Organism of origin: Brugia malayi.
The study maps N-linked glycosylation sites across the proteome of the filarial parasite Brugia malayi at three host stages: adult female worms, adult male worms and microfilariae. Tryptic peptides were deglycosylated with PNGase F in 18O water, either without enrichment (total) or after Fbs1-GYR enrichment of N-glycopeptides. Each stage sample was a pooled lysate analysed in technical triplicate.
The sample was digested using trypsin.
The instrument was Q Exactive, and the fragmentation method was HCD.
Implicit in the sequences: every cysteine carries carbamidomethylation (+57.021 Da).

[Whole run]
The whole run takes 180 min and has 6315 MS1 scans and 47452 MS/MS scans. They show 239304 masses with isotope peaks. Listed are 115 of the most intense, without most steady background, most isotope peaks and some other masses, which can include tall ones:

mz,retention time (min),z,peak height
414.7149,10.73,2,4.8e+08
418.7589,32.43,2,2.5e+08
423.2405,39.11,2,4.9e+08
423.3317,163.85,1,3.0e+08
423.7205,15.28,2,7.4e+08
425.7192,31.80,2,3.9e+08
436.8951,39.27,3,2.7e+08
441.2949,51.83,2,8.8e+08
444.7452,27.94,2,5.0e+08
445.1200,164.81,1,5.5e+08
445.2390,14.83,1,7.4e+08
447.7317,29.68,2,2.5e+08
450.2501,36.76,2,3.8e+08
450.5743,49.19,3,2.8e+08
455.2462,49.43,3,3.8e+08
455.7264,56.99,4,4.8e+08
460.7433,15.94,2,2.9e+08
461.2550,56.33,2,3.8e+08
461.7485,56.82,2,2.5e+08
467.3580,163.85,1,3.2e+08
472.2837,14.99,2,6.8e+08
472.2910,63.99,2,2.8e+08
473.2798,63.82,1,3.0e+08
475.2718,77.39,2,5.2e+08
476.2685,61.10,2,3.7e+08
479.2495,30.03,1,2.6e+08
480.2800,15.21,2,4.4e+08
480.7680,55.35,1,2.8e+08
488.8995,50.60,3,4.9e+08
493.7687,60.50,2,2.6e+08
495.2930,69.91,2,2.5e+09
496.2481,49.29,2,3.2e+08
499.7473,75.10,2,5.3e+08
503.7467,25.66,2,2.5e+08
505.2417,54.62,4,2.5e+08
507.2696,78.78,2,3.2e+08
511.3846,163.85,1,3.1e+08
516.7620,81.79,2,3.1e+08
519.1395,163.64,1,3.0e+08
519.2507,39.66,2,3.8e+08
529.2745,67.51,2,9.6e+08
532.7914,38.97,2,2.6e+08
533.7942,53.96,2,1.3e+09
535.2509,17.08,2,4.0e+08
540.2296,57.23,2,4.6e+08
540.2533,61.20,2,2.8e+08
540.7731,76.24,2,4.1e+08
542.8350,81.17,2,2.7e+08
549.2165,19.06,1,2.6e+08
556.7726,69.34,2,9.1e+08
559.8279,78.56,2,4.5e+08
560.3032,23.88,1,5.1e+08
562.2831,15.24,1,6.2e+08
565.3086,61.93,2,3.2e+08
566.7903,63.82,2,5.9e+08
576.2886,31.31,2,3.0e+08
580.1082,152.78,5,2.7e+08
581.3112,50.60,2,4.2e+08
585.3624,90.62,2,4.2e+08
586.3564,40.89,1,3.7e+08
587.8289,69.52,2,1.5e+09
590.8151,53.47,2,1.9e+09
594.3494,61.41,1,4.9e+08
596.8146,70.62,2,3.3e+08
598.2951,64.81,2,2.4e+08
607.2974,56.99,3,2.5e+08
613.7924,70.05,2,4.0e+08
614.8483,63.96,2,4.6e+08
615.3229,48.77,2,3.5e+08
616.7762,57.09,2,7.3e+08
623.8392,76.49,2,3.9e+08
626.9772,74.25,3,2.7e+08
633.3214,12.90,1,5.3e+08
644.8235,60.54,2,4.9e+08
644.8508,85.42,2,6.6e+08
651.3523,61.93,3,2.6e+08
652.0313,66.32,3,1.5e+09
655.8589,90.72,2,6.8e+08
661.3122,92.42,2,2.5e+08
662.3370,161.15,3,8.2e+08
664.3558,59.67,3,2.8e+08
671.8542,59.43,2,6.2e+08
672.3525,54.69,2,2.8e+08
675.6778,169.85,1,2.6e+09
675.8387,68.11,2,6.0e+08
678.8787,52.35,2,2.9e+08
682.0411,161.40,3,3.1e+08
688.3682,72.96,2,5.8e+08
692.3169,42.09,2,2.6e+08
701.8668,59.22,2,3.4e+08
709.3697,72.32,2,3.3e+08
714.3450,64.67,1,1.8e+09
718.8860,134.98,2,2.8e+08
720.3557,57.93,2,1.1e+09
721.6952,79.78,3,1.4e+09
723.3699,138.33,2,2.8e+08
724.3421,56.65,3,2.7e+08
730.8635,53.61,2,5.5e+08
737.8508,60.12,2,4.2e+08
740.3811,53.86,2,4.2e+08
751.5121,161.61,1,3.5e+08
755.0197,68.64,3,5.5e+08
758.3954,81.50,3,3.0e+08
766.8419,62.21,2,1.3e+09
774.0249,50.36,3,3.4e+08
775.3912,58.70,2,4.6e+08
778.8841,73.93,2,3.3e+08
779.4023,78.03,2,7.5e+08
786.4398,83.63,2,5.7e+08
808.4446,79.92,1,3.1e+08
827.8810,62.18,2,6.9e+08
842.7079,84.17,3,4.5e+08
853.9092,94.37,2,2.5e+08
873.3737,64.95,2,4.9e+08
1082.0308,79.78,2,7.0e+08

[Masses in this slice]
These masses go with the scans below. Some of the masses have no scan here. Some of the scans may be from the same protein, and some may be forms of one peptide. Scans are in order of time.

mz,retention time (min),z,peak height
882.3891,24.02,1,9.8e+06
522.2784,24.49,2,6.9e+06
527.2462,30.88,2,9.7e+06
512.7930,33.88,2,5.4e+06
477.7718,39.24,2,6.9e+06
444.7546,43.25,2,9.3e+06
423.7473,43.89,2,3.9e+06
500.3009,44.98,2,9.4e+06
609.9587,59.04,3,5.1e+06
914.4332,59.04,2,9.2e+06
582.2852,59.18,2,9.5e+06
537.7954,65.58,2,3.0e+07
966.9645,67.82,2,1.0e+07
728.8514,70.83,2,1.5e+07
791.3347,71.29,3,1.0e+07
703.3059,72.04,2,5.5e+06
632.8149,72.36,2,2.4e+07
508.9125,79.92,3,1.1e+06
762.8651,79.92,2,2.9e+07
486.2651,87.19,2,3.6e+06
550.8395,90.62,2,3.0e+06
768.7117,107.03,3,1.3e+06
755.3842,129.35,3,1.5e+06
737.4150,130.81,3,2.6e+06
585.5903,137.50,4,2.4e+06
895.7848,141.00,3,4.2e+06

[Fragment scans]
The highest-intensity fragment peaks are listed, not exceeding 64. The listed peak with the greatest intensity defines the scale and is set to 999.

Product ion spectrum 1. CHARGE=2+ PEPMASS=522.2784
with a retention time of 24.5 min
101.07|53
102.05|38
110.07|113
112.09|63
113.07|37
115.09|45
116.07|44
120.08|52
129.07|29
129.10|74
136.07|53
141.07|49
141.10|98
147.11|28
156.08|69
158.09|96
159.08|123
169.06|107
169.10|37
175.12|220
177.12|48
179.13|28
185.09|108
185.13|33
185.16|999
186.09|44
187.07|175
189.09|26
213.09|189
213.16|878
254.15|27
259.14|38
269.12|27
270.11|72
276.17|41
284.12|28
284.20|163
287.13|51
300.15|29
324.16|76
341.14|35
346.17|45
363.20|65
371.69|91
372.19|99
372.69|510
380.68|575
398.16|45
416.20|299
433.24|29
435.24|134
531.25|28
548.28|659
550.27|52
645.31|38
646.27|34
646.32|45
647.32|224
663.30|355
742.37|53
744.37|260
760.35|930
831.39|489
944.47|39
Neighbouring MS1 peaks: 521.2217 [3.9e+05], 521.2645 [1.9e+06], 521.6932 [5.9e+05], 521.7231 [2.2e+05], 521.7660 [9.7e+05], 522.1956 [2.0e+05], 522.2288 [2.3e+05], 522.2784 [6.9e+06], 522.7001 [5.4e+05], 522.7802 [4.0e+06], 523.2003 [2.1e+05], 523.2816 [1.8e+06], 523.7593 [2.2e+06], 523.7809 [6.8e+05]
Interpreted peaks:
175.12 → y1 +R
276.17 → y2 +T
363.20 → y3 +S
548.28 → y5 +GQ
663.30 → y6 +D
760.35 → y7 +P
380.68 → y7++
831.39 → y8 +A
416.20 → y8++
944.47 → y9 +L
213.16 → b2 +VL
284.20 → b3 +A
158.09 → y1-NH3
259.14 → y2-NH3
346.17 → y3-NH3
531.25 → y5-NH3
646.27 → y6-NH3
185.16 → a2
141.10 → AP-CO internal
169.10 → AP internal
185.09 → PD-CO internal
185.13 → LA internal
186.09 → GQ internal
189.09 → ST internal
213.09 → PD internal
270.11 → PDG internal
284.12 → APD internal
341.14 → APDG internal
398.16 → PDGQ internal
101.07 → imm Q
112.09 → imm R-NH3
Call: VLAPDGQSTR, probability 99%
Protein: DnaJ homolog subfamily B member 13 (Bma-dnj-13, A0A0J9XYB9)

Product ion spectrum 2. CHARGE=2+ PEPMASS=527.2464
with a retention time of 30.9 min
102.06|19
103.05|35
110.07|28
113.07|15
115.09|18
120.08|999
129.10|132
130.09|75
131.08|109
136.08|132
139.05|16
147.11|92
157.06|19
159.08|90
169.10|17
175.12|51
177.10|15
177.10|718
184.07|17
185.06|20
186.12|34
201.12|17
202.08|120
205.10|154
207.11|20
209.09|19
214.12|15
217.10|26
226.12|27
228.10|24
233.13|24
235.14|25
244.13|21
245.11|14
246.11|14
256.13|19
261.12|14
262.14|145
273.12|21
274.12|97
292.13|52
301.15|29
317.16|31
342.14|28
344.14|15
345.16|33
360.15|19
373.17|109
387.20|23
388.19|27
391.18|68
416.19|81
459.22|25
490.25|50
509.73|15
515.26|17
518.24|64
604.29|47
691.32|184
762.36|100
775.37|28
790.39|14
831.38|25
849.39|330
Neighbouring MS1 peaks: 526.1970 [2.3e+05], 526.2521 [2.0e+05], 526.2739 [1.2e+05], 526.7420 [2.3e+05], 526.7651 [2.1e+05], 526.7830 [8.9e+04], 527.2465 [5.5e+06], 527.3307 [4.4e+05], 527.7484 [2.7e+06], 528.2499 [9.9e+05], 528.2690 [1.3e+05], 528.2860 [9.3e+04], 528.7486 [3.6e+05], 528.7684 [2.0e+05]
Interpreted peaks:
147.11 → y1 +K
262.14 → y2 +D
391.18 → y3 +E
490.25 → y4 +V
604.29 → y5 +N
691.32 → y6 +S
762.36 → y7 +A
849.39 → y8 +S
205.10 → b2 +GF
292.13 → b3 +S
129.10 → y1-H2O
130.09 → y1-NH3
244.13 → y2-H2O
245.11 → y2-NH3
373.17 → y3-H2O
831.38 → y8-H2O
416.19 → y8-H2O++
274.12 → b3-H2O
345.16 → b4-H2O
177.10 → a2
518.24 → precursor-H2O++
131.08 → SA-CO internal
159.08 → SA internal
184.07 → SN-H2O internal
186.12 → NV-CO internal
202.08 → SN internal
214.12 → NV internal
228.10 → SAS-H2O internal
246.11 → SAS internal
273.12 → ASN internal
301.15 → SNV internal
344.14 → VED internal
360.15 → SASN internal
102.06 → imm E
120.08 → imm F
Call: GFSASNVEDK, probability 99%
Protein: Phosphotransferase (bma-hxk-1.1, A0A0I9NBR7)

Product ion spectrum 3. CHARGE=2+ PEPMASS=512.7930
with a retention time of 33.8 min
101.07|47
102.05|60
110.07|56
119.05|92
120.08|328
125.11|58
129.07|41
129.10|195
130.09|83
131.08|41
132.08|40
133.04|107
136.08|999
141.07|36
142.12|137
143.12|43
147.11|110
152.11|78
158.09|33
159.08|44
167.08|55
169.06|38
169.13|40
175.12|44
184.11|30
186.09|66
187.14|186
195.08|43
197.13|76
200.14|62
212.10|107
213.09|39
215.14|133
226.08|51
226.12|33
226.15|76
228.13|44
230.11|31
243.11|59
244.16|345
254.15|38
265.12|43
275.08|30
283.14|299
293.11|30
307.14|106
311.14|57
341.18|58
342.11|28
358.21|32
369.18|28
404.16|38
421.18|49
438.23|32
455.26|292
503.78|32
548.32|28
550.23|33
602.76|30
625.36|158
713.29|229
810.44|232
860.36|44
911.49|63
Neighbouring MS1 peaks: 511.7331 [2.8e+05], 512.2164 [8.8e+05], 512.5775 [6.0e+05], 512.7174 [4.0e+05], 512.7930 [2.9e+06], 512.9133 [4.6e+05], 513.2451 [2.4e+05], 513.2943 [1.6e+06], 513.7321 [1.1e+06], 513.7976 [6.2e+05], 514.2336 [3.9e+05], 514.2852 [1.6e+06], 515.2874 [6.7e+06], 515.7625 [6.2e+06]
Interpreted peaks:
147.11 → y1 +K
244.16 → y2 +P
358.21 → y3 +N
455.26 → y4 +P
625.36 → y6 +GL
810.44 → y8 +GQ
911.49 → y9 +T
215.14 → b2 +LT
129.10 → y1-H2O
130.09 → y1-NH3
226.15 → y2-H2O
341.18 → y3-NH3
438.23 → y4-NH3
197.13 → b2-H2O
254.15 → b3-H2O
187.14 → a2
503.78 → precursor-H2O++
243.11 → GQG internal
101.07 → imm Q
Call: LTGQGLPNPK, probability 99%
Protein: DnaJ homolog subfamily B member 13 (Bma-dnj-13, A0A0J9XYB9)
Probable co-eluting peptide: YFYENCK (2+), giving y2 307.14, b2 311.14, y3 421.18, y4 550.23, y5 713.29, y6 860.36

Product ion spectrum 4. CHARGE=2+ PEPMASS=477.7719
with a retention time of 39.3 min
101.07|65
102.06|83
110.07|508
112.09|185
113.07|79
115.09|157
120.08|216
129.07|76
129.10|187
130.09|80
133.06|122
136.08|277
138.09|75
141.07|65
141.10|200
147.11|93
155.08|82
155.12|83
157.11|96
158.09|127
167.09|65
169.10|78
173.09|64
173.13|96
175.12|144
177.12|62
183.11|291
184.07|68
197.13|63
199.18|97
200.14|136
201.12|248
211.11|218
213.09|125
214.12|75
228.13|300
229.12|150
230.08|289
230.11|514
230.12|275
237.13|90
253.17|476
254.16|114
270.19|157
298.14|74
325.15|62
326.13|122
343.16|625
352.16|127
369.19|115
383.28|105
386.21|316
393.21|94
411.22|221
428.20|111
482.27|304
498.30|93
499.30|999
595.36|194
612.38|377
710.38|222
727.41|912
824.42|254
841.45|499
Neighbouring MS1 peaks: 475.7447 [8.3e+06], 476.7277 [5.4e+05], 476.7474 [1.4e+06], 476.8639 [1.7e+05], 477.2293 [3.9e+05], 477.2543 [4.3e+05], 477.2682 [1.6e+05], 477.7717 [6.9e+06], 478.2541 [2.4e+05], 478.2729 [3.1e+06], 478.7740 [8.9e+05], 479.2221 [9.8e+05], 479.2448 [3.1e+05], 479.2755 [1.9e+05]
Interpreted peaks:
133.06 → y1 +N
230.11 → y2 +P
386.21 → y3 +R
499.30 → y4 +I
612.38 → y5 +I
727.41 → y6 +D
841.45 → y7 +N
228.13 → b2 +IN
343.16 → b3 +D
213.09 → y2-NH3
369.19 → y3-NH3
482.27 → y4-NH3
595.36 → y5-NH3
710.38 → y6-NH3
824.42 → y7-NH3
211.11 → b2-NH3
325.15 → b3-H2O
326.13 → b3-NH3
200.14 → a2
201.12 → DI-CO internal
229.12 → DI internal
230.08 → ND internal
254.16 → RP internal
270.19 → IR internal
383.28 → IIR internal
498.30 → DIIR internal
112.09 → imm R-NH3
Call: INDIIRPN, probability 99%
Protein: DnaJ homolog subfamily B member 13 (Bma-dnj-13, A0A0J9XYB9)

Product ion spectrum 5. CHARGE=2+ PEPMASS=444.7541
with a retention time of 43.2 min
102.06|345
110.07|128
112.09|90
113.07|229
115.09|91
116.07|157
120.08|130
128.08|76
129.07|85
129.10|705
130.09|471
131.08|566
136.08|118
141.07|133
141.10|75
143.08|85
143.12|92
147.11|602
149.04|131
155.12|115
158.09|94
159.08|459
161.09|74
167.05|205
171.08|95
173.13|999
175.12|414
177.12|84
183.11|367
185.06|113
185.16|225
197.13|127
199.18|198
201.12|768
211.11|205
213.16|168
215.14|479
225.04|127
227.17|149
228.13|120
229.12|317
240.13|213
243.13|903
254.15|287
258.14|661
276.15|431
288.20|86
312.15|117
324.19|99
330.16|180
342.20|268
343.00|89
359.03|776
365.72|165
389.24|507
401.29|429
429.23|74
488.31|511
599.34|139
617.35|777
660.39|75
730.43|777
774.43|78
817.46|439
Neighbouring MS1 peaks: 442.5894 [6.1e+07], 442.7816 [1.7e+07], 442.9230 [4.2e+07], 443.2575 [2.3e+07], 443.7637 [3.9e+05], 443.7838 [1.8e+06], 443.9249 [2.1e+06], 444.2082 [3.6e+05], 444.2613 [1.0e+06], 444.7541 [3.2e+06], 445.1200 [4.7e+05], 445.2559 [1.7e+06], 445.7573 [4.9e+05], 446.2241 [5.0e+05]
Interpreted peaks:
147.11 → y1 +K
276.15 → y2 +E
389.24 → y3 +L
488.31 → y4 +V
617.35 → y5 +E
730.43 → y6 +L
365.72 → y6++
817.46 → y7 +S
159.08 → b2 +AS
129.10 → y1-H2O
130.09 → y1-NH3
258.14 → y2-H2O
599.34 → y5-H2O
141.07 → b2-H2O
254.15 → b3-H2O
131.08 → a2
312.15 → SLE-H2O internal
324.19 → LEV-H2O internal
330.16 → SLE internal
342.20 → LEV internal
429.23 → SLEV internal
102.06 → imm E
Call: ASLEVLEK, probability 99%
Protein: Bm10834 (Bm10834, A0A0K0IPP2)

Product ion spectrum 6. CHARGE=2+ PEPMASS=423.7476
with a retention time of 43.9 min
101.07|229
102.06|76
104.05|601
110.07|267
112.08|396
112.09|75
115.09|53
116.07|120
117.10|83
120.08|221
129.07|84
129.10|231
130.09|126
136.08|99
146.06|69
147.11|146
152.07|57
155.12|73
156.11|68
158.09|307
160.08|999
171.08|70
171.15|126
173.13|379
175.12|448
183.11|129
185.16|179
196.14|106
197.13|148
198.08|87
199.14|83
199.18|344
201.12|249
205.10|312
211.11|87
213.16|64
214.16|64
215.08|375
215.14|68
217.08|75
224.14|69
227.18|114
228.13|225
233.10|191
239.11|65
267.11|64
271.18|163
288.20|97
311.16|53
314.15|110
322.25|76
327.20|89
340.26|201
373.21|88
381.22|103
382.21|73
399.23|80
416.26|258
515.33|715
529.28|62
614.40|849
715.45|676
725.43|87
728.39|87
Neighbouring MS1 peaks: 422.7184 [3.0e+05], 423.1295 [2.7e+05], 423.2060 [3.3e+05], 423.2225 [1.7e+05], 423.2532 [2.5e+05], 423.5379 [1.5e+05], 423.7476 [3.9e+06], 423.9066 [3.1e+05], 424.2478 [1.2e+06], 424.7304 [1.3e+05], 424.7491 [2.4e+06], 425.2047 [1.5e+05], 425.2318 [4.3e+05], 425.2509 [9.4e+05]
Interpreted peaks:
175.12 → y1 +R
288.20 → y2 +L
416.26 → y3 +Q
515.33 → y4 +V
614.40 → y5 +V
715.45 → y6 +T
233.10 → b2 +MT
158.09 → y1-NH3
271.18 → y2-NH3
399.23 → y3-NH3
215.08 → b2-H2O
314.15 → b3-H2O
205.10 → a2
171.15 → VV-CO internal
173.13 → TV-CO internal
183.11 → TV-H2O internal
199.14 → VV internal
201.12 → TV internal
228.13 → VQ internal
327.20 → VVQ internal
101.07 → imm Q
104.05 → imm M
112.09 → imm R-NH3
Call: MTVVQLR, probability 99%
Protein: Bm10834 (Bm10834, A0A0K0IPP2)

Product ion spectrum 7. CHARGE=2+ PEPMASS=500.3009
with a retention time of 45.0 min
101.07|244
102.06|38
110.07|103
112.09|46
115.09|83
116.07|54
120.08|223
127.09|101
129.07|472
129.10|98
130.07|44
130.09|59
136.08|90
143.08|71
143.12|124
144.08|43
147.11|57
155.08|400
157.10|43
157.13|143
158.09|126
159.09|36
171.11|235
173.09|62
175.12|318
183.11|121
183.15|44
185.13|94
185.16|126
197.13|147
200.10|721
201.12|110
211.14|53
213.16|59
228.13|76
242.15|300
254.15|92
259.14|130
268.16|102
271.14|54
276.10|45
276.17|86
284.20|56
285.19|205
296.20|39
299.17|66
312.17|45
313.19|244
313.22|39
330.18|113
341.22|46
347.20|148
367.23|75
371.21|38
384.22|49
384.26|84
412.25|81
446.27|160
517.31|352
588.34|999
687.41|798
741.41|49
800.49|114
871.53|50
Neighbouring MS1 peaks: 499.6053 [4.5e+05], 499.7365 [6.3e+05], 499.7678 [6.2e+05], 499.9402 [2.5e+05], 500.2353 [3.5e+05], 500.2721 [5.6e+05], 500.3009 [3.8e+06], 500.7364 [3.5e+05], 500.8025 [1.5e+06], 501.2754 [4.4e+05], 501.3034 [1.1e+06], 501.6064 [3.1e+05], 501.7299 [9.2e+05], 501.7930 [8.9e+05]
Interpreted peaks:
175.12 → y1 +R
276.17 → y2 +T
347.20 → y3 +A
446.27 → y4 +V
517.31 → y5 +A
588.34 → y6 +A
687.41 → y7 +V
800.49 → y8 +L
871.53 → y9 +A
129.07 → b2 +GA
200.10 → b3 +A
313.19 → b4 +L
412.25 → b5 +V
158.09 → y1-NH3
259.14 → y2-NH3
330.18 → y3-NH3
101.07 → a2
285.19 → a4
384.26 → a5
115.09 → AA-CO internal
143.08 → AA internal
143.12 → VA-CO internal
155.08 → AT-H2O internal
157.13 → AL-CO internal
171.11 → VA internal
173.09 → AT internal
185.13 → AL internal
185.16 → LV-CO internal
213.16 → LV internal
242.15 → VAA internal
284.20 → ALV internal
341.22 → VAAV internal
112.09 → imm R-NH3
Call: GAALVAAVATR, probability 99%
Protein: Phosphotransferase (bma-hxk-1.1, A0A0I9NBR7)

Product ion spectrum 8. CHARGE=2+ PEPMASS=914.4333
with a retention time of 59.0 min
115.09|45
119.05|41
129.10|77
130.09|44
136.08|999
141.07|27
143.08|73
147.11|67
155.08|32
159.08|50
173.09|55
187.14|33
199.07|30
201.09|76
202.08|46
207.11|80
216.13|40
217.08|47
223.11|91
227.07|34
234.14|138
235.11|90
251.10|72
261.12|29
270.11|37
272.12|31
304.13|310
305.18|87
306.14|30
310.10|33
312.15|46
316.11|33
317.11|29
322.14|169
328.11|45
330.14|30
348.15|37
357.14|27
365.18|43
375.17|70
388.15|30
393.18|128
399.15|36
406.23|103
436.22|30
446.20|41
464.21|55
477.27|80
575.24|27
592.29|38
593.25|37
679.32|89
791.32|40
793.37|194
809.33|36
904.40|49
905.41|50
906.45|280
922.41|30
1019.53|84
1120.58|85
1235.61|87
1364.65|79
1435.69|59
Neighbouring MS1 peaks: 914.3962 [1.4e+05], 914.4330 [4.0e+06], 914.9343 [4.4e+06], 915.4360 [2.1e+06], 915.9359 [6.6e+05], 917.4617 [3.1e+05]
Interpreted peaks:
147.11 → y1 +K
234.14 → y2 +S
305.18 → y3 +A
406.23 → y4 +T
477.27 → y5 +A
592.29 → y6 +D
679.32 → y7 +S
793.37 → y8 +N
906.45 → y9 +L
1019.53 → y10 +I
1120.58 → y11 +T
1235.61 → y12 +D
1364.65 → y13 +E
1435.69 → y14 +A
159.08 → b2 +AS
322.14 → b3 +Y
393.18 → b4 +A
464.21 → b5 +A
593.25 → b6 +E
809.33 → b8 +DT
922.41 → b9 +I
129.10 → y1-H2O
130.09 → y1-NH3
216.13 → y2-H2O
141.07 → b2-H2O
304.13 → b3-H2O
375.17 → b4-H2O
446.20 → b5-H2O
575.24 → b6-H2O
791.32 → b8-H2O
904.40 → b9-H2O
365.18 → a4
436.22 → a5
115.09 → AA-CO internal
143.08 → AA internal
155.08 → AT-H2O internal
173.09 → AT internal
199.07 → DT-H2O internal
201.09 → AE internal
202.08 → NS internal
207.11 → YA-CO internal
217.08 → DT internal
223.11 → SY-CO internal
235.11 → YA internal
251.10 → SY internal
272.12 → AAE internal
306.14 → YAA internal
316.11 → AED internal
317.11 → NSD internal
388.15 → NSDA internal
136.08 → imm Y
905.41 → b9-H2O isotope
Call: ASYAAEDTILNSDATASK, probability 99%
Protein: Bm10834 (Bm10834, A0A0K0IPP2)

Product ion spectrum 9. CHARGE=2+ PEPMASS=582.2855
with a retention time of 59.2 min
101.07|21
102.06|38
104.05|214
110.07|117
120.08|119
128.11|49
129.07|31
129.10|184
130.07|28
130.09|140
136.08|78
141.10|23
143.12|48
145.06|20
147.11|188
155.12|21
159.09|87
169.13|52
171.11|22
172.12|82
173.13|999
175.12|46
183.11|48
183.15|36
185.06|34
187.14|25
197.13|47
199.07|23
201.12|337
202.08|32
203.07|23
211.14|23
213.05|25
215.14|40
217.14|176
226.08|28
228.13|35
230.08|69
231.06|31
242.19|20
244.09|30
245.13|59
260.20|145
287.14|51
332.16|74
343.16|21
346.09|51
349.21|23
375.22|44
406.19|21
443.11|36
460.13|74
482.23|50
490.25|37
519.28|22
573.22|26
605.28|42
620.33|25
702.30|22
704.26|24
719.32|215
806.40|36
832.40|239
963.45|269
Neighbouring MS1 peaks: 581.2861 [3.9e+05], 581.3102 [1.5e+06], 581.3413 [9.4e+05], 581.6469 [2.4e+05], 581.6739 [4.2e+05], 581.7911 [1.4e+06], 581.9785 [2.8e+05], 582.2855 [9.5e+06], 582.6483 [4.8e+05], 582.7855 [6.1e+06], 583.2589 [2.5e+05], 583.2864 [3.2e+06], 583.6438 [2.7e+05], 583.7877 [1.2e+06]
Interpreted peaks:
147.11 → y1 +K
260.20 → y2 +L
375.22 → y3 +D
490.25 → y4 +D
605.28 → y5 +D
719.32 → y6 +N
832.40 → y7 +L
963.45 → y8 +M
482.23 → y8++
201.12 → b2 +SL
332.16 → b3 +M
129.10 → y1-H2O
130.09 → y1-NH3
242.19 → y2-H2O
702.30 → y6-NH3
183.11 → b2-H2O
173.13 → a2
202.08 → ND-CO internal
203.07 → DD-CO internal
217.14 → LM-CO internal
228.13 → LN internal
230.08 → ND internal
231.06 → DD internal
245.13 → LM internal
343.16 → LND internal
346.09 → DDD internal
460.13 → NDDD internal
104.05 → imm M
Call: SLMLNDDDLK, probability 99%
Protein: Phosphotransferase (bma-hxk-1.1, A0A0I9NBR7)

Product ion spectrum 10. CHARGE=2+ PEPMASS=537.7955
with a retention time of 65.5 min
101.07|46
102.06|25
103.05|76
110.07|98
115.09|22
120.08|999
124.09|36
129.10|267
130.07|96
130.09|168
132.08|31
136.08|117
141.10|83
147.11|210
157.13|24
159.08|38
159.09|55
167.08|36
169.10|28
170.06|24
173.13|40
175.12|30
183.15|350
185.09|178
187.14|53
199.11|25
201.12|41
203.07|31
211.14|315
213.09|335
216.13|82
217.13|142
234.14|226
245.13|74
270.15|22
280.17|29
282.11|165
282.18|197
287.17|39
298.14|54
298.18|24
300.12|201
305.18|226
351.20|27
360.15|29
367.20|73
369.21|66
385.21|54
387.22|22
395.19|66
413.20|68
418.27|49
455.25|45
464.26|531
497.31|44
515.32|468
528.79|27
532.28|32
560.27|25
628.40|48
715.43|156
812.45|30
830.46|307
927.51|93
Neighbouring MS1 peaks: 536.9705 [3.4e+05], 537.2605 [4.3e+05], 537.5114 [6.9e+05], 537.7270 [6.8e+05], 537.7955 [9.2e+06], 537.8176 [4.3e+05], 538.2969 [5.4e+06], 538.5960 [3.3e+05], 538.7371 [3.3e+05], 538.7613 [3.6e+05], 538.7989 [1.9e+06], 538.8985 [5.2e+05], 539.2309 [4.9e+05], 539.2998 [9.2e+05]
Interpreted peaks:
147.11 → y1 +K
234.14 → y2 +S
305.18 → y3 +A
418.27 → y4 +L
515.32 → y5 +P
628.40 → y6 +L
715.43 → y7 +S
830.46 → y8 +D
927.51 → y9 +P
464.26 → y9++
245.13 → b2 +FP
360.15 → b3 +D
560.27 → b5 +SL
129.10 → y1-H2O
130.09 → y1-NH3
216.13 → y2-H2O
287.17 → y3-H2O
497.31 → y5-H2O
812.45 → y8-H2O
455.25 → y9-H2O++
217.13 → a2
532.28 → a5
528.79 → precursor-H2O++
159.08 → AS internal
173.13 → SL-CO internal
183.15 → LP-CO internal
185.09 → PD-CO internal
201.12 → SL internal
203.07 → DS internal
211.14 → LP internal
213.09 → PD internal
280.17 → SLP-H2O internal
282.11 → PDS-H2O internal
282.18 → PLA internal
298.18 → SLP internal
300.12 → PDS internal
369.21 → PLAS internal
413.20 → PDSL internal
120.08 → imm F
Call: FPDSLPLASK, probability 99%
Protein: DnaJ homolog subfamily B member 13 (Bma-dnj-13, A0A0J9XYB9)

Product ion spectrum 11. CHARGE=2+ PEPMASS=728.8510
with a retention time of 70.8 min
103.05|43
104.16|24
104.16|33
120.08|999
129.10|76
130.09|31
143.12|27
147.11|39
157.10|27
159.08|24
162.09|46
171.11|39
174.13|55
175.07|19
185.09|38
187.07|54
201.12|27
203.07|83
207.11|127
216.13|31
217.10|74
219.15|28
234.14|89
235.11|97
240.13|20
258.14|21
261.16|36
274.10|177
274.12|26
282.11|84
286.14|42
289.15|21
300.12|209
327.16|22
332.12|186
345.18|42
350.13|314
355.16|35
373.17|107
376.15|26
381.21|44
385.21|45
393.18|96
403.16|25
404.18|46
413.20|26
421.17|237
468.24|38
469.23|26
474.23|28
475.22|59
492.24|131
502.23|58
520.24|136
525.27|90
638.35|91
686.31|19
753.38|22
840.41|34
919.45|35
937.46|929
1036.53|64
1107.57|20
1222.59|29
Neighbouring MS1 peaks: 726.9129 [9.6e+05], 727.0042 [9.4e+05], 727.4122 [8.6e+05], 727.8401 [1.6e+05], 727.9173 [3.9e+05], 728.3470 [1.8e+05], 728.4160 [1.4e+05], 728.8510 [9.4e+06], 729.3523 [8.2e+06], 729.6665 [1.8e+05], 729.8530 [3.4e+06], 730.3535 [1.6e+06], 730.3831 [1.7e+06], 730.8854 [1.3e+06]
Interpreted peaks:
147.11 → y1 +K
234.14 → y2 +S
381.21 → y3 +F
468.24 → y4 +S
525.27 → y5 +G
638.35 → y6 +I
753.38 → y7 +D
840.41 → y8 +S
937.46 → y9 +P
469.23 → y9++
1036.53 → y10 +V
1107.57 → y11 +A
1222.59 → y12 +D
235.11 → b2 +FS
350.13 → b3 +D
421.17 → b4 +A
520.24 → b5 +V
129.10 → y1-H2O
130.09 → y1-NH3
216.13 → y2-H2O
919.45 → y9-H2O
217.10 → b2-H2O
332.12 → b3-H2O
403.16 → b4-H2O
502.23 → b5-H2O
686.31 → b7-H2O
207.11 → a2
393.18 → a4
492.24 → a5
143.12 → AV-CO internal
157.10 → PS-CO internal
159.08 → DA-CO internal
171.11 → AV internal
175.07 → SD-CO internal
185.09 → PS internal
187.07 → DA internal
203.07 → SD internal
240.13 → IGS-H2O internal
258.14 → IGS internal
274.10 → SDA internal
282.11 → PSD-H2O internal
286.14 → DAV internal
300.12 → PSD internal
373.17 → SDAV internal
413.20 → PSDI internal
120.08 → imm F
Call: FSDAVPSDIGSFSK, probability 99%
Protein: Bm4292 (Bm4292, A0A0K0JE06)

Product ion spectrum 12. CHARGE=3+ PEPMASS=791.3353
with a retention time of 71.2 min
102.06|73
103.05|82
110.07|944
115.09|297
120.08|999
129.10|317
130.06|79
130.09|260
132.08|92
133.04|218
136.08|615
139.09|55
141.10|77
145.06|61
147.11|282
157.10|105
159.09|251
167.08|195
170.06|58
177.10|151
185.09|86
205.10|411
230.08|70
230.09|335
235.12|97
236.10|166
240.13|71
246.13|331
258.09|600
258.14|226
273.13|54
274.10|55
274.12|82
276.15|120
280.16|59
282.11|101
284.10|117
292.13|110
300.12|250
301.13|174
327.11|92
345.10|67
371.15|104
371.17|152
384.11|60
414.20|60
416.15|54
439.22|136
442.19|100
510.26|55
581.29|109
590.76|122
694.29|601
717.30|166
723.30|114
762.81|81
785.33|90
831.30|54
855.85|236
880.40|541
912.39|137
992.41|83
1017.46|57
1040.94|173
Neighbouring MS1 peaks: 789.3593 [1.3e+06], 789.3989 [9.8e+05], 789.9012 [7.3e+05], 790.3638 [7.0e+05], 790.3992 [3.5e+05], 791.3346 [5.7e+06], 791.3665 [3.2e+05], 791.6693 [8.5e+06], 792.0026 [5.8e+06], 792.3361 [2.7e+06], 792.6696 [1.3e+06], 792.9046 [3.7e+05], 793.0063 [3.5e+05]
Interpreted peaks:
147.11 → y1 +K
276.15 → y2 +E
439.22 → y3 +Y
510.26 → y4 +A
581.29 → y5 +A
880.40 → y8 +PSD
1017.46 → y9 +H
590.76 → y10++ +Y
762.81 → y13++ +NDD
855.85 → y14++ +W
912.39 → y15++ +I
992.41 → y16++ +C
1040.94 → y17++ +P
694.29 → y17+++
723.30 → y18+++ +S
205.10 → b2 +FG
292.13 → b3 +S
129.10 → y1-H2O
130.09 → y1-NH3
258.14 → y2-H2O
274.12 → b3-H2O
371.17 → b4-H2O
177.10 → a2
785.33 → precursor-H2O+++
145.06 → GS internal
157.10 → SP-CO internal
167.08 → SP-H2O internal
185.09 → SP internal
230.08 → ND internal
230.09 → PC-CO internal
235.12 → HP internal
258.09 → PC internal
273.13 → WN-CO internal
274.10 → SDA internal
282.11 → PSD-H2O internal
300.12 → PSD internal
301.13 → WN internal
345.10 → NDD internal
371.15 → PSDA internal
416.15 → WND internal
442.19 → PSDAA internal
102.06 → imm E
110.07 → imm H
120.08 → imm F
133.04 → imm C(cam)
136.08 → imm Y
159.09 → imm W
Call: FGSPCIWNDDYHPSDAAYEK, probability 99%
Protein: Bm4292 (Bm4292, A0A0K0JE06)

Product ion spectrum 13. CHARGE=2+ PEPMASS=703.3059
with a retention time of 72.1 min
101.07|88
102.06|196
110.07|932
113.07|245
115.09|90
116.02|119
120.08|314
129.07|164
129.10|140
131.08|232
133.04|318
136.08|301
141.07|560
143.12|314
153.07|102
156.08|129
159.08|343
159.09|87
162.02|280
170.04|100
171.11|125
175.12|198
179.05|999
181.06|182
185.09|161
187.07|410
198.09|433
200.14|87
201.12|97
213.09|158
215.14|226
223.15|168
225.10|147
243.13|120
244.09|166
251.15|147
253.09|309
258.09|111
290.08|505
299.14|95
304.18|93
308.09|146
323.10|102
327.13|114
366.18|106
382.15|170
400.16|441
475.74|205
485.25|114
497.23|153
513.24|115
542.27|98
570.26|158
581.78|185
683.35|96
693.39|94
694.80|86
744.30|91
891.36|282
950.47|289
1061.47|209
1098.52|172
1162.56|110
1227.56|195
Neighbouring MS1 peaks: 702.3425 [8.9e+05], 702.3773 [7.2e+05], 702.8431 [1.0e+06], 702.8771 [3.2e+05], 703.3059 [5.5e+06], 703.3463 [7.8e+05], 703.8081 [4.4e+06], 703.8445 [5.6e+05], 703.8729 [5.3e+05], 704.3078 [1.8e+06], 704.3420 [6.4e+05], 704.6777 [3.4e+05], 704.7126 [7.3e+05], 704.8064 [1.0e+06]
Interpreted peaks:
179.05 → y1 +C
308.09 → y2 +E
744.30 → y6
891.36 → y7 +F
1061.47 → y9 +GL
159.08 → b2 +GT
1098.52 → b11
1227.56 → b12 +E
290.08 → y2-H2O
141.07 → b2-H2O
198.09 → b3-H2O
327.13 → b4-H2O
497.23 → b6-H2O
131.08 → a2
694.80 → precursor-NH3++
143.12 → GL-CO internal
171.11 → GL internal
187.07 → GE internal
223.15 → HI-CO internal
225.10 → DH-CO internal
244.09 → GEG internal
251.15 → HI internal
253.09 → DH internal
366.18 → DHI internal
400.16 → FDH internal
513.24 → LFDH internal
102.06 → imm E
110.07 → imm H
120.08 → imm F
133.04 → imm C(cam)
Call: GTGEGLFDHIAEC, probability 99%
Protein: Phosphotransferase (bma-hxk-1.1, A0A0I9NBR7)

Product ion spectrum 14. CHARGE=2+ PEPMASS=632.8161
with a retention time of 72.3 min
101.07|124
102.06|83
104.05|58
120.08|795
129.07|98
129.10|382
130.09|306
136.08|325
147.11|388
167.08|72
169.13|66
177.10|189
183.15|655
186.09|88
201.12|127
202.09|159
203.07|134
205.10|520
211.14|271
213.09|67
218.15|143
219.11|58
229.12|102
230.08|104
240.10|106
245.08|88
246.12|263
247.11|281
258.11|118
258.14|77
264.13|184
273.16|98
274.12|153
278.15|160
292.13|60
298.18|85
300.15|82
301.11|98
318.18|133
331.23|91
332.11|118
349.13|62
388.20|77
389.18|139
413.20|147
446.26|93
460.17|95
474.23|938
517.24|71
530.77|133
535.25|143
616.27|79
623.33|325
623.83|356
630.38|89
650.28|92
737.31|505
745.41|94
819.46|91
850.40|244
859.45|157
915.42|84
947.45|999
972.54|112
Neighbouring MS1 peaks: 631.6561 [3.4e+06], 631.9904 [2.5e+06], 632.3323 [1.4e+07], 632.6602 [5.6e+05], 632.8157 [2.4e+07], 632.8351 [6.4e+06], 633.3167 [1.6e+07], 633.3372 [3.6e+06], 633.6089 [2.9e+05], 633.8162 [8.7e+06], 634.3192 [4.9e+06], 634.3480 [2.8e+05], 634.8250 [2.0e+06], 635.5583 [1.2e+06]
Interpreted peaks:
147.11 → y1 +K
278.15 → y2 +M
535.25 → y4 +EQ
650.28 → y5 +D
737.31 → y6 +S
850.40 → y7 +L
947.45 → y8 +P
474.23 → y8++
530.77 → y9++ +L
205.10 → b2 +FG
318.18 → b3 +L
129.10 → y1-H2O
130.09 → y1-NH3
389.18 → y3-NH3
517.24 → y4-H2O
177.10 → a2
183.15 → LP-CO internal
201.12 → LS internal
203.07 → SD internal
211.14 → LP internal
240.10 → EQ-H2O internal
245.08 → DE internal
258.11 → EQ internal
298.18 → PLS internal
332.11 → SDE internal
413.20 → PLSD internal
460.17 → SDEQ internal
101.07 → imm Q
102.06 → imm E
104.05 → imm M
120.08 → imm F
Call: FGLPLSDEQMK, probability 99%
Protein: Bm10834 (Bm10834, A0A0K0IPP2)
Probable co-eluting peptide: QYLNDALDLAK (2+), giving y2 218.15, b2 292.13, y3 331.23, y4 446.26, y6 630.38, y7 745.41, y8 859.45, y9 972.54

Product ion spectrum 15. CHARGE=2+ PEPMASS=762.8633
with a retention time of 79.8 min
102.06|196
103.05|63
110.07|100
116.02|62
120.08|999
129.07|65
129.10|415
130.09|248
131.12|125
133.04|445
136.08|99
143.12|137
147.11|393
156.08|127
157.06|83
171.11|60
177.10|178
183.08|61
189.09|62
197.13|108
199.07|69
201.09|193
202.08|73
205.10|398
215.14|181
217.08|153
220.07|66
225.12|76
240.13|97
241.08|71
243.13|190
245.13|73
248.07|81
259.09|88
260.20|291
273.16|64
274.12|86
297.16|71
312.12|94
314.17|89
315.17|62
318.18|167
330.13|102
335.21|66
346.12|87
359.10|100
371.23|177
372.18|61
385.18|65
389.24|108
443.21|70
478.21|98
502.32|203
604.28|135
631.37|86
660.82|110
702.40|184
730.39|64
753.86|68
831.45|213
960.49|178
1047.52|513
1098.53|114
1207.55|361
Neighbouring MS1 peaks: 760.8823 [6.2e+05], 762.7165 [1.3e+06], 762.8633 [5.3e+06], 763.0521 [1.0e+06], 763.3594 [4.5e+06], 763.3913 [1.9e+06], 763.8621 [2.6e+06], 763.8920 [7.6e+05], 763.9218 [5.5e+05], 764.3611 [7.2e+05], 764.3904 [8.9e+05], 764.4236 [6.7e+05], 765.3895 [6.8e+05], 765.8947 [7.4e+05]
Interpreted peaks:
147.11 → y1 +K
260.20 → y2 +I
389.24 → y3 +E
502.32 → y4 +L
631.37 → y5 +E
702.40 → y6 +A
831.45 → y7 +E
960.49 → y8 +E
1047.52 → y9 +S
1207.55 → y10 +C
604.28 → y10++
660.82 → y11++ +L
205.10 → b2 +FG
318.18 → b3 +L
478.21 → b4 +C
129.10 → y1-H2O
130.09 → y1-NH3
371.23 → y3-H2O
177.10 → a2
753.86 → precursor-H2O++
143.12 → GL-CO internal
171.11 → GL internal
183.08 → EA-H2O internal
189.09 → SE-CO internal
199.07 → SE-H2O internal
201.09 → EA internal
215.14 → EL-CO internal
217.08 → SE internal
220.07 → CS-CO internal
225.12 → EL-H2O internal
241.08 → EE-H2O internal
243.13 → EL internal
248.07 → CS internal
259.09 → EE internal
274.12 → LC internal
312.12 → EEA-H2O internal
314.17 → AEL internal
330.13 → EEA internal
346.12 → SEE internal
372.18 → ELE internal
443.21 → EAEL internal
102.06 → imm E
120.08 → imm F
133.04 → imm C(cam)
Call: FGLCSEEAELEIK, probability 99%
Protein: Bm10834 (Bm10834, A0A0K0IPP2)

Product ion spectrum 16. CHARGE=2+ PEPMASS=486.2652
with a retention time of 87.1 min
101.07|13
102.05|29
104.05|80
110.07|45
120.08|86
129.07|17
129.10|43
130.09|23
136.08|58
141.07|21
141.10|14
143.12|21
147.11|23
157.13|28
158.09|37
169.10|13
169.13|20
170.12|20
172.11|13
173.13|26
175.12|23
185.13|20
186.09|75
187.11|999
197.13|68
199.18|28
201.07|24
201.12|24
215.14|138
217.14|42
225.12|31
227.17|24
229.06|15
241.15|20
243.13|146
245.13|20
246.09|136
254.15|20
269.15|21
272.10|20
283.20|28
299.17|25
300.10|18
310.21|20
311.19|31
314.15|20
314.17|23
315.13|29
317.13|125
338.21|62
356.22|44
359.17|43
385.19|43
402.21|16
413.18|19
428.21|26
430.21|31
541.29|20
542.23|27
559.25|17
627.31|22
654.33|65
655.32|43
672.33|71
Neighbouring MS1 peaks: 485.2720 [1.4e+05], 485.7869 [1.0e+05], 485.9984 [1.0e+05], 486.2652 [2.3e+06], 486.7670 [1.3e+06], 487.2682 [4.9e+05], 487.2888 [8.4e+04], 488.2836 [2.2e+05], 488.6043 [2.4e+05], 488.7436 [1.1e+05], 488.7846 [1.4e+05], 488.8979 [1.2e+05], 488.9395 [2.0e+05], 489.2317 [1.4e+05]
Interpreted peaks:
187.11 → y2 +PA
243.13 → b2 +EL
356.22 → b3 +I
672.33 → b6 +MNA
169.10 → y2-H2O
225.12 → b2-H2O
338.21 → b3-H2O
654.33 → b6-H2O
655.32 → b6-NH3
102.05 → a1
215.14 → a2
157.13 → AL-CO internal
158.09 → NA-CO internal
185.13 → AL internal
186.09 → NA internal
199.18 → LI-CO internal
217.14 → IM-CO internal
227.17 → LI internal
245.13 → IM internal
246.09 → MN internal
299.17 → NAL internal
317.13 → MNA internal
359.17 → IMN internal
430.21 → IMNA internal
104.05 → imm M
Call: ELIMNALPA, probability 45%; or another sequence or form, probability 55%
Protein: DnaJ homolog subfamily B member 13 (Bma-dnj-13, A0A0J9XYB9), if the peptide is right

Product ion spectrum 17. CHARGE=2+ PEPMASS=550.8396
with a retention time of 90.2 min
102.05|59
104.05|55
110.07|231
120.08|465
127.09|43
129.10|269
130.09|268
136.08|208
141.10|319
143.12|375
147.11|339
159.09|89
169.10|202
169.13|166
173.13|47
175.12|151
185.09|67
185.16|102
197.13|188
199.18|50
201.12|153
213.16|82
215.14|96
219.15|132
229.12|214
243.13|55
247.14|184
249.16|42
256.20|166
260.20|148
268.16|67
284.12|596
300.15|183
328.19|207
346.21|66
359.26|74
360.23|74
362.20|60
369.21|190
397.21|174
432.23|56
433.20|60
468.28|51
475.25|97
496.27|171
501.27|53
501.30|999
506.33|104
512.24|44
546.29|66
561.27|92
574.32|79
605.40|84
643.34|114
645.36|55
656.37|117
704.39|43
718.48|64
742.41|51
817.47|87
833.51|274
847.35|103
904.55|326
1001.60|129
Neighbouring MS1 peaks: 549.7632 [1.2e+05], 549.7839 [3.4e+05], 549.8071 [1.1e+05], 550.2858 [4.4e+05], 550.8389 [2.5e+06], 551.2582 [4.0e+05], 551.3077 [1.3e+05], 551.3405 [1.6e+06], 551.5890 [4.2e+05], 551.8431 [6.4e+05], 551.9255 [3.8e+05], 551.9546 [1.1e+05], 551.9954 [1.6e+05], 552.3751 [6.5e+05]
Interpreted peaks:
147.11 → y1 +K
260.20 → y2 +I
359.26 → y3 +V
506.33 → y4 +F
605.40 → y5 +V
718.48 → y6 +I
833.51 → y7 +D
904.55 → y8 +A
1001.60 → y9 +P
501.30 → y9++
197.13 → b2 +VP
268.16 → b3 +A
496.27 → b5 +DI
742.41 → b7 +VF
129.10 → y1-H2O
130.09 → y1-NH3
169.13 → a2
468.28 → a5
284.12 → PAD internal
300.15 → ADI internal
328.19 → DIV internal
346.21 → VFV internal
360.23 → IVF internal
397.21 → PADI internal
475.25 → DIVF internal
643.34 → PADIVF internal
120.08 → imm F
Call: VPADIVFVIK, probability 99%
Protein: DnaJ homolog subfamily B member 13 (Bma-dnj-13, A0A0J9XYB9)

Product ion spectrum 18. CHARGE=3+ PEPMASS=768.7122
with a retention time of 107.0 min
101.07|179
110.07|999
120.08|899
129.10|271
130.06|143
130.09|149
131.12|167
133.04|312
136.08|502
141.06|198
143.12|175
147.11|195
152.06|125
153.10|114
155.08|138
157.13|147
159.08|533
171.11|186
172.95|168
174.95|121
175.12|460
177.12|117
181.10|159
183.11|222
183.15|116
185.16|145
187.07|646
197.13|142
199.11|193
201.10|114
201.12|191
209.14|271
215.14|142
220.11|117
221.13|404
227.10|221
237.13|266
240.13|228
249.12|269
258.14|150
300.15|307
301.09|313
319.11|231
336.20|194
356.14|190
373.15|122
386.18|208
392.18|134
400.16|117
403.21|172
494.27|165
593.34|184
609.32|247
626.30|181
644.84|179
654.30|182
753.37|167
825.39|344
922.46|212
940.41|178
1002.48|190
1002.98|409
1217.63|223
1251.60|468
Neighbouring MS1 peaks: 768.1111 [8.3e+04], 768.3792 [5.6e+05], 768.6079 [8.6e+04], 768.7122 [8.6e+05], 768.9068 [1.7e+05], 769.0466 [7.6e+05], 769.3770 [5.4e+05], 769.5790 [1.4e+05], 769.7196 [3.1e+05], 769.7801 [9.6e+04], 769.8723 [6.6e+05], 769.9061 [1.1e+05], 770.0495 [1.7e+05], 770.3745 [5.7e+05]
Interpreted peaks:
175.12 → y1 +R
403.21 → y3 +PM
825.39 → y7
940.41 → y8 +D
1251.60 → y11 +PTL
626.30 → y11++
922.46 → y17++
1002.48 → y18++ +C
187.07 → b2 +DA
300.15 → b3 +L
386.18 → y3-NH3
159.08 → a2
240.13 → GTV-H2O internal
258.14 → GTV internal
301.09 → CGT-H2O internal
319.11 → CGT internal
336.20 → VVH internal
110.07 → imm H
133.04 → imm C(cam)
136.08 → imm Y
1002.98 → y18++ isotope
Call: DALCGTVVHVPTLDGTTYPMR via the M+1 peak, probability 90%
Protein: DnaJ homolog subfamily B member 13 (Bma-dnj-13, A0A0J9XYB9)

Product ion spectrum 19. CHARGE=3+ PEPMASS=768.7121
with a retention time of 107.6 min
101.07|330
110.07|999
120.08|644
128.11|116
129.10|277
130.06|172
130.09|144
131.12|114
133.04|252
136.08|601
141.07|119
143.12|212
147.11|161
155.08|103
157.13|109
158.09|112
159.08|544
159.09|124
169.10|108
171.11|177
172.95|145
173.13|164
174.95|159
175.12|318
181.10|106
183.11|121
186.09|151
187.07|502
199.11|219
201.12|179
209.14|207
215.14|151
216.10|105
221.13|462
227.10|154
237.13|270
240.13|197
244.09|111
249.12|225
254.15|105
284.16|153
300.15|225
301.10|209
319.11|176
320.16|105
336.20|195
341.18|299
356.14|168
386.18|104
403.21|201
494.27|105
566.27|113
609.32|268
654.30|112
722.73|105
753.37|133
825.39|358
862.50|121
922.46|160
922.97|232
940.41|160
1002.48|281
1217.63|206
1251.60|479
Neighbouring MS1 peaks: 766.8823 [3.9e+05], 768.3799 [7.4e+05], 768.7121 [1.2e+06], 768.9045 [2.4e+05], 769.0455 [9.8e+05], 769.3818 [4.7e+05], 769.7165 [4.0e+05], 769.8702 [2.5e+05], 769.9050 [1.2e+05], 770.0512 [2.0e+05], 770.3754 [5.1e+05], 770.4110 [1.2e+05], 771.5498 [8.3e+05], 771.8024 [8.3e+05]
Interpreted peaks:
175.12 → y1 +R
403.21 → y3 +PM
566.27 → y4 +Y
825.39 → y7 +GTT
940.41 → y8 +D
1251.60 → y11 +PTL
922.46 → y17++
1002.48 → y18++ +C
187.07 → b2 +DA
300.15 → b3 +L
158.09 → y1-NH3
386.18 → y3-NH3
159.08 → a2
301.10 → CGT-H2O internal
319.11 → CGT internal
336.20 → VVH internal
110.07 → imm H
133.04 → imm C(cam)
136.08 → imm Y
Call: DALCGTVVHVPTLDGTTYPMR via the M+1 peak, probability 90%
Protein: DnaJ homolog subfamily B member 13 (Bma-dnj-13, A0A0J9XYB9)

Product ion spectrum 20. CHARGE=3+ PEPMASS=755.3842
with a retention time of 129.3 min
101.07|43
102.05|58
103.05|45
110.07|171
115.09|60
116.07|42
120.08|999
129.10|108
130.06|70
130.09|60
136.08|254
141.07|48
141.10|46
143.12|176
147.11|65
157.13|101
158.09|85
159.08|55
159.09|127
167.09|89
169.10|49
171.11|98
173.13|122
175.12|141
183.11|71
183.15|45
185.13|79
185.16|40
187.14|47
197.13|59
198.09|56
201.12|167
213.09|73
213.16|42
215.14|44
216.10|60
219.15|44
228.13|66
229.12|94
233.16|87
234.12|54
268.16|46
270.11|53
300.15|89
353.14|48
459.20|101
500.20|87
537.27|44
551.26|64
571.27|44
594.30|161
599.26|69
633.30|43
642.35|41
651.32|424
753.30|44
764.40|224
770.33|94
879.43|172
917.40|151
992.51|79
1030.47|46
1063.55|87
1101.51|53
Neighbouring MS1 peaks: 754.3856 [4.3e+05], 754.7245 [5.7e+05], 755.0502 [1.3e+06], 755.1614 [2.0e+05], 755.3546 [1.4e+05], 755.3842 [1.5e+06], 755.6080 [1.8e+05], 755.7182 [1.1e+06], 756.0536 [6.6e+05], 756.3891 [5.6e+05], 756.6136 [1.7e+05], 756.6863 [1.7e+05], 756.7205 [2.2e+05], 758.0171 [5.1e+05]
Interpreted peaks:
175.12 → y1 +R
537.27 → y4 +TNF
594.30 → y5 +G
651.32 → y6 +G
764.40 → y7 +L
879.43 → y8 +D
992.51 → y9 +L
1063.55 → y10 +A
171.11 → b2 +AV
268.16 → b3 +P
158.09 → y1-NH3
633.30 → y6-H2O
143.12 → a2
141.07 → GT-H2O internal
157.13 → LA-CO internal
159.08 → GT internal
185.13 → LA internal
197.13 → VP internal
198.09 → TN-H2O internal
201.12 → EV-CO internal
213.09 → PN(deam) internal
216.10 → TN internal
228.13 → LGG internal
229.12 → EV internal
270.11 → PN(deam)G internal
300.15 → ALD internal
500.20 → PN(deam)GTE internal
599.26 → PN(deam)GTEV internal
102.05 → imm E
120.08 → imm F
Call: AVPN(deam)GTEVGNFLALDLGGTNFR via the M+1 peak, probability 70%; or AVPNGTEVGN(deam)FLALDLGGTNFR via the M+1 peak, probability 20%
Protein: Phosphotransferase (bma-hxk-1.1, A0A0I9NBR7)

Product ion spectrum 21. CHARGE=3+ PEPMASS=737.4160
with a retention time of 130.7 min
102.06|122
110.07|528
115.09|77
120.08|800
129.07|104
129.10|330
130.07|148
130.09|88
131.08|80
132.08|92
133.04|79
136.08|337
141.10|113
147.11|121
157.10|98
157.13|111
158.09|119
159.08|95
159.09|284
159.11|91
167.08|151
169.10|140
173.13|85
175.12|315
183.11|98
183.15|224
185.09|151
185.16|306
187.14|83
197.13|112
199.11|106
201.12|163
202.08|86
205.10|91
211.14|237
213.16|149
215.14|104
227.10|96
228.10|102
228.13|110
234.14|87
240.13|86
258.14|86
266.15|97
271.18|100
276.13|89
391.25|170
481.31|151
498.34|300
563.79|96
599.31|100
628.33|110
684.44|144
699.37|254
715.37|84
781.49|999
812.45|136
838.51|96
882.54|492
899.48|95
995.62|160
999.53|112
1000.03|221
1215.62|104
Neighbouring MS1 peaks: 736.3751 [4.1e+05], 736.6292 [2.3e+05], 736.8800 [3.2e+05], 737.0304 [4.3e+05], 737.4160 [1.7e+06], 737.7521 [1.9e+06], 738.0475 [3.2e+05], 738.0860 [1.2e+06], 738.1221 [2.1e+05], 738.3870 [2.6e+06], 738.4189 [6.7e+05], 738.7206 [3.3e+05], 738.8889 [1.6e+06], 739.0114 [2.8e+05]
Interpreted peaks:
175.12 → y1 +R
498.34 → y4 +PII
684.44 → y6 +SV
781.49 → y7 +P
391.25 → y7++
882.54 → y8 +T
995.62 → y9 +I
258.14 → b2 +KE
628.33 → b6
699.37 → b7 +A
812.45 → b8 +L
899.48 → b9 +S
1215.62 → b13
715.37 → b15++ +IT
158.09 → y1-NH3
271.18 → y2-NH3
481.31 → y4-NH3
240.13 → b2-H2O
563.79 → b12-H2O++
599.31 → b13-H2O++
102.06 → imm E
Call: KEDLAAALSSASAITPSVPIIR, probability 99%
Protein: Bm10834 (Bm10834, A0A0K0IPP2)

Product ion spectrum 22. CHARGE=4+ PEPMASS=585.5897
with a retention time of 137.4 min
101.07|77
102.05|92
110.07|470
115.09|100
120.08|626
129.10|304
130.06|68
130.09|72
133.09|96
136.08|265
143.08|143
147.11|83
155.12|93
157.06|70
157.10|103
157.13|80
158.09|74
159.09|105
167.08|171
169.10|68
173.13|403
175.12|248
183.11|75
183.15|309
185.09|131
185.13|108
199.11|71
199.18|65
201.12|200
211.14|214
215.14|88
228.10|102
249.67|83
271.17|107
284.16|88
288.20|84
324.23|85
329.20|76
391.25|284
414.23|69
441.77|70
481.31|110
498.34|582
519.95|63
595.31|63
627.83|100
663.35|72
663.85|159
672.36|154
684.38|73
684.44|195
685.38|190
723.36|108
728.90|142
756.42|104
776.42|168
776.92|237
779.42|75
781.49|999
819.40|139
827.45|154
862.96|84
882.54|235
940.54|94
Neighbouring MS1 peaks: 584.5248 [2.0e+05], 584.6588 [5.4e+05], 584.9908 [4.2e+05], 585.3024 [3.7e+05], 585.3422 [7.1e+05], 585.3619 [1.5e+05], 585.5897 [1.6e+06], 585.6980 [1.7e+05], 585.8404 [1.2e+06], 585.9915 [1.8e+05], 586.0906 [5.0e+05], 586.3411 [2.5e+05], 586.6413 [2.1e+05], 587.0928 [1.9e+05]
Interpreted peaks:
175.12 → y1 +R
288.20 → y2 +I
498.34 → y4 +PI
249.67 → y4++
684.44 → y6 +SV
781.49 → y7 +P
391.25 → y7++
882.54 → y8 +T
441.77 → y8++
129.10 → b2++ +KK
685.38 → b6
756.42 → b7 +A
827.45 → b8 +A
414.23 → b8++
940.54 → b9 +L
672.36 → b14++
728.90 → b15++ +I
779.42 → b16++ +T
519.95 → b16+++
684.38 → b21+++
158.09 → y1-NH3
271.17 → y2-NH3
481.31 → y4-NH3
627.83 → b13-H2O++
663.35 → b14-H2O++
115.09 → AA-CO internal
143.08 → AA internal
157.10 → PS-CO internal
157.13 → LA-CO internal
167.08 → PS-H2O internal
173.13 → LS-CO internal
183.11 → LS-H2O internal
183.15 → PI-CO internal
185.09 → PS internal
185.13 → LA internal
199.11 → TP internal
201.12 → LS internal
211.14 → PI internal
215.14 → IT internal
284.16 → PSV internal
324.23 → PII internal
102.05 → imm E
663.85 → b14-H2O++ isotope
Call: KKEDLAAALSSASAITPSVPIIR via the M+1 peak, probability 99%
Protein: Bm10834 (Bm10834, A0A0K0IPP2)

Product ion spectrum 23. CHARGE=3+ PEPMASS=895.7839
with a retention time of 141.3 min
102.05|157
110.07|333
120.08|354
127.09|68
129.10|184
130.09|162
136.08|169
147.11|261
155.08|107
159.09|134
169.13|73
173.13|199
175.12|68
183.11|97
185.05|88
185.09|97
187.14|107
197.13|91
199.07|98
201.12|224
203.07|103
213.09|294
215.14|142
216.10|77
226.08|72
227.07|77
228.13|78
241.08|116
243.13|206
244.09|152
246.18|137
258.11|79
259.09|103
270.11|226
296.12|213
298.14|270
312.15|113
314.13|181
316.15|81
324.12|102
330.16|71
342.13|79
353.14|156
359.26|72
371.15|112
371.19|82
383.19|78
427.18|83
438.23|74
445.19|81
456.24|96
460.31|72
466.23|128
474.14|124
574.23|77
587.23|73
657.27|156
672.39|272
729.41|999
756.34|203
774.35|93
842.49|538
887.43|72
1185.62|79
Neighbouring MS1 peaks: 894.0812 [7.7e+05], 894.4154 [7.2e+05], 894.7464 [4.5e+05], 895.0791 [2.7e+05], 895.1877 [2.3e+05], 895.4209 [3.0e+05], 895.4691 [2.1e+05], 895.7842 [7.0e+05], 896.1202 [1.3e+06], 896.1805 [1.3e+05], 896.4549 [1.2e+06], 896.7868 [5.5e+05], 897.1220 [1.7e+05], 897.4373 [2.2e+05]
Interpreted peaks:
147.11 → y1 +K
246.18 → y2 +V
359.26 → y3 +I
460.31 → y4 +T
672.39 → y6 +PD
729.41 → y7 +G
842.49 → y8 +L
1185.62 → y11 +DDI
203.07 → b2 +DS
316.15 → b3 +L
445.19 → b4 +E
574.23 → b5 +E
774.35 → b7 +TV
887.43 → b8 +L
129.10 → y1-H2O
130.09 → y1-NH3
185.05 → b2-H2O
298.14 → b3-H2O
427.18 → b4-H2O
657.27 → b6-H2O
756.34 → b7-H2O
258.11 → EGA internal
270.11 → GPD internal
296.12 → PDT-H2O internal
312.15 → SLE-H2O internal
314.13 → PDT internal
330.16 → SLE internal
371.15 → GPDT internal
371.19 → LEGA internal
383.19 → LGPD internal
474.14 → NEDD internal
102.05 → imm E
Call: DSLEETVLEGAINEDDILGPDTIVK, probability 99%
Protein: Bm10834 (Bm10834, A0A0K0IPP2)

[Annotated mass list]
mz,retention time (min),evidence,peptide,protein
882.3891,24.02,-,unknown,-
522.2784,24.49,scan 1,VLAPDGQSTR,Bma-dnj-13
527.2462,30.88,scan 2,GFSASNVEDK,bma-hxk-1.1
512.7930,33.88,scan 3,LTGQGLPNPK,Bma-dnj-13
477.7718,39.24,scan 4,INDIIRPN,Bma-dnj-13
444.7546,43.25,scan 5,ASLEVLEK,Bm10834 (A0A0K0IPP2)
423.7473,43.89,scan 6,MTVVQLR,Bm10834 (A0A0K0IPP2)
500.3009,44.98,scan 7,GAALVAAVATR,bma-hxk-1.1
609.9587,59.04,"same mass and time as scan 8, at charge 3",ASYAAEDTILNSDATASK,Bm10834 (A0A0K0IPP2)
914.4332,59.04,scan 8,ASYAAEDTILNSDATASK,Bm10834 (A0A0K0IPP2)
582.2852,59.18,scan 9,SLMLNDDDLK,bma-hxk-1.1
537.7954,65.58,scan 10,FPDSLPLASK,Bma-dnj-13
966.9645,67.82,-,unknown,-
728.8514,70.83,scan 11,FSDAVPSDIGSFSK,Bm4292 (A0A0K0JE06)
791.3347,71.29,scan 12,FGSPCIWNDDYHPSDAAYEK,Bm4292 (A0A0K0JE06)
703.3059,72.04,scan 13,GTGEGLFDHIAEC,bma-hxk-1.1
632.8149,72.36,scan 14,FGLPLSDEQMK,Bm10834 (A0A0K0IPP2)
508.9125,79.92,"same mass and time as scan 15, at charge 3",FGLCSEEAELEIK,Bm10834 (A0A0K0IPP2)
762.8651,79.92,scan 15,FGLCSEEAELEIK,Bm10834 (A0A0K0IPP2)
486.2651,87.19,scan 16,ELIMNALPA (only a guess),"Bma-dnj-13, if the peptide is right"
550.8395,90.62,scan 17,VPADIVFVIK,Bma-dnj-13
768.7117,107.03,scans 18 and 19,DALCGTVVHVPTLDGTTYPMR via the M+1 peak,Bma-dnj-13
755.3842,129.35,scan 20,AVPN(deam)GTEVGNFLALDLGGTNFR via the M+1 peak (uncertain),bma-hxk-1.1
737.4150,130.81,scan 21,KEDLAAALSSASAITPSVPIIR,Bm10834 (A0A0K0IPP2)
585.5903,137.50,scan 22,KKEDLAAALSSASAITPSVPIIR via the M+1 peak,Bm10834 (A0A0K0IPP2)
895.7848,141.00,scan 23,DSLEETVLEGAINEDDILGPDTIVK,Bm10834 (A0A0K0IPP2)

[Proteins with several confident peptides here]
- Scans 1, 3, 4, 10, 17, 18 and 19: 6 peptides of DnaJ homolog subfamily B member 13 (Bma-dnj-13, A0A0J9XYB9). These scans cover residues 182-191, 224-233, 257-285, 290-299 and 315-324 of its 333 residues. Scan 16 may belong here too.
- Scans 2, 7, 9, 13 and 20: 5 peptides of Phosphotransferase (bma-hxk-1.1, A0A0I9NBR7). These scans cover residues 47-56, 89-110, 137-149, 191-200 and 476-486 of its 498 residues.
- Scans 5, 6, 8, 14, 15, 21, 22 and 23: 8 peptides of Bm10834 (Bm10834, A0A0K0IPP2). These scans cover residues 9-15, 38-103, 134-144, 213-220 and 225-237 of its 249 residues.
- Scans 11 and 12: 2 peptides of Bm4292 (Bm4292, A0A0K0JE06). These scans cover residues 77-110 of its 300 residues.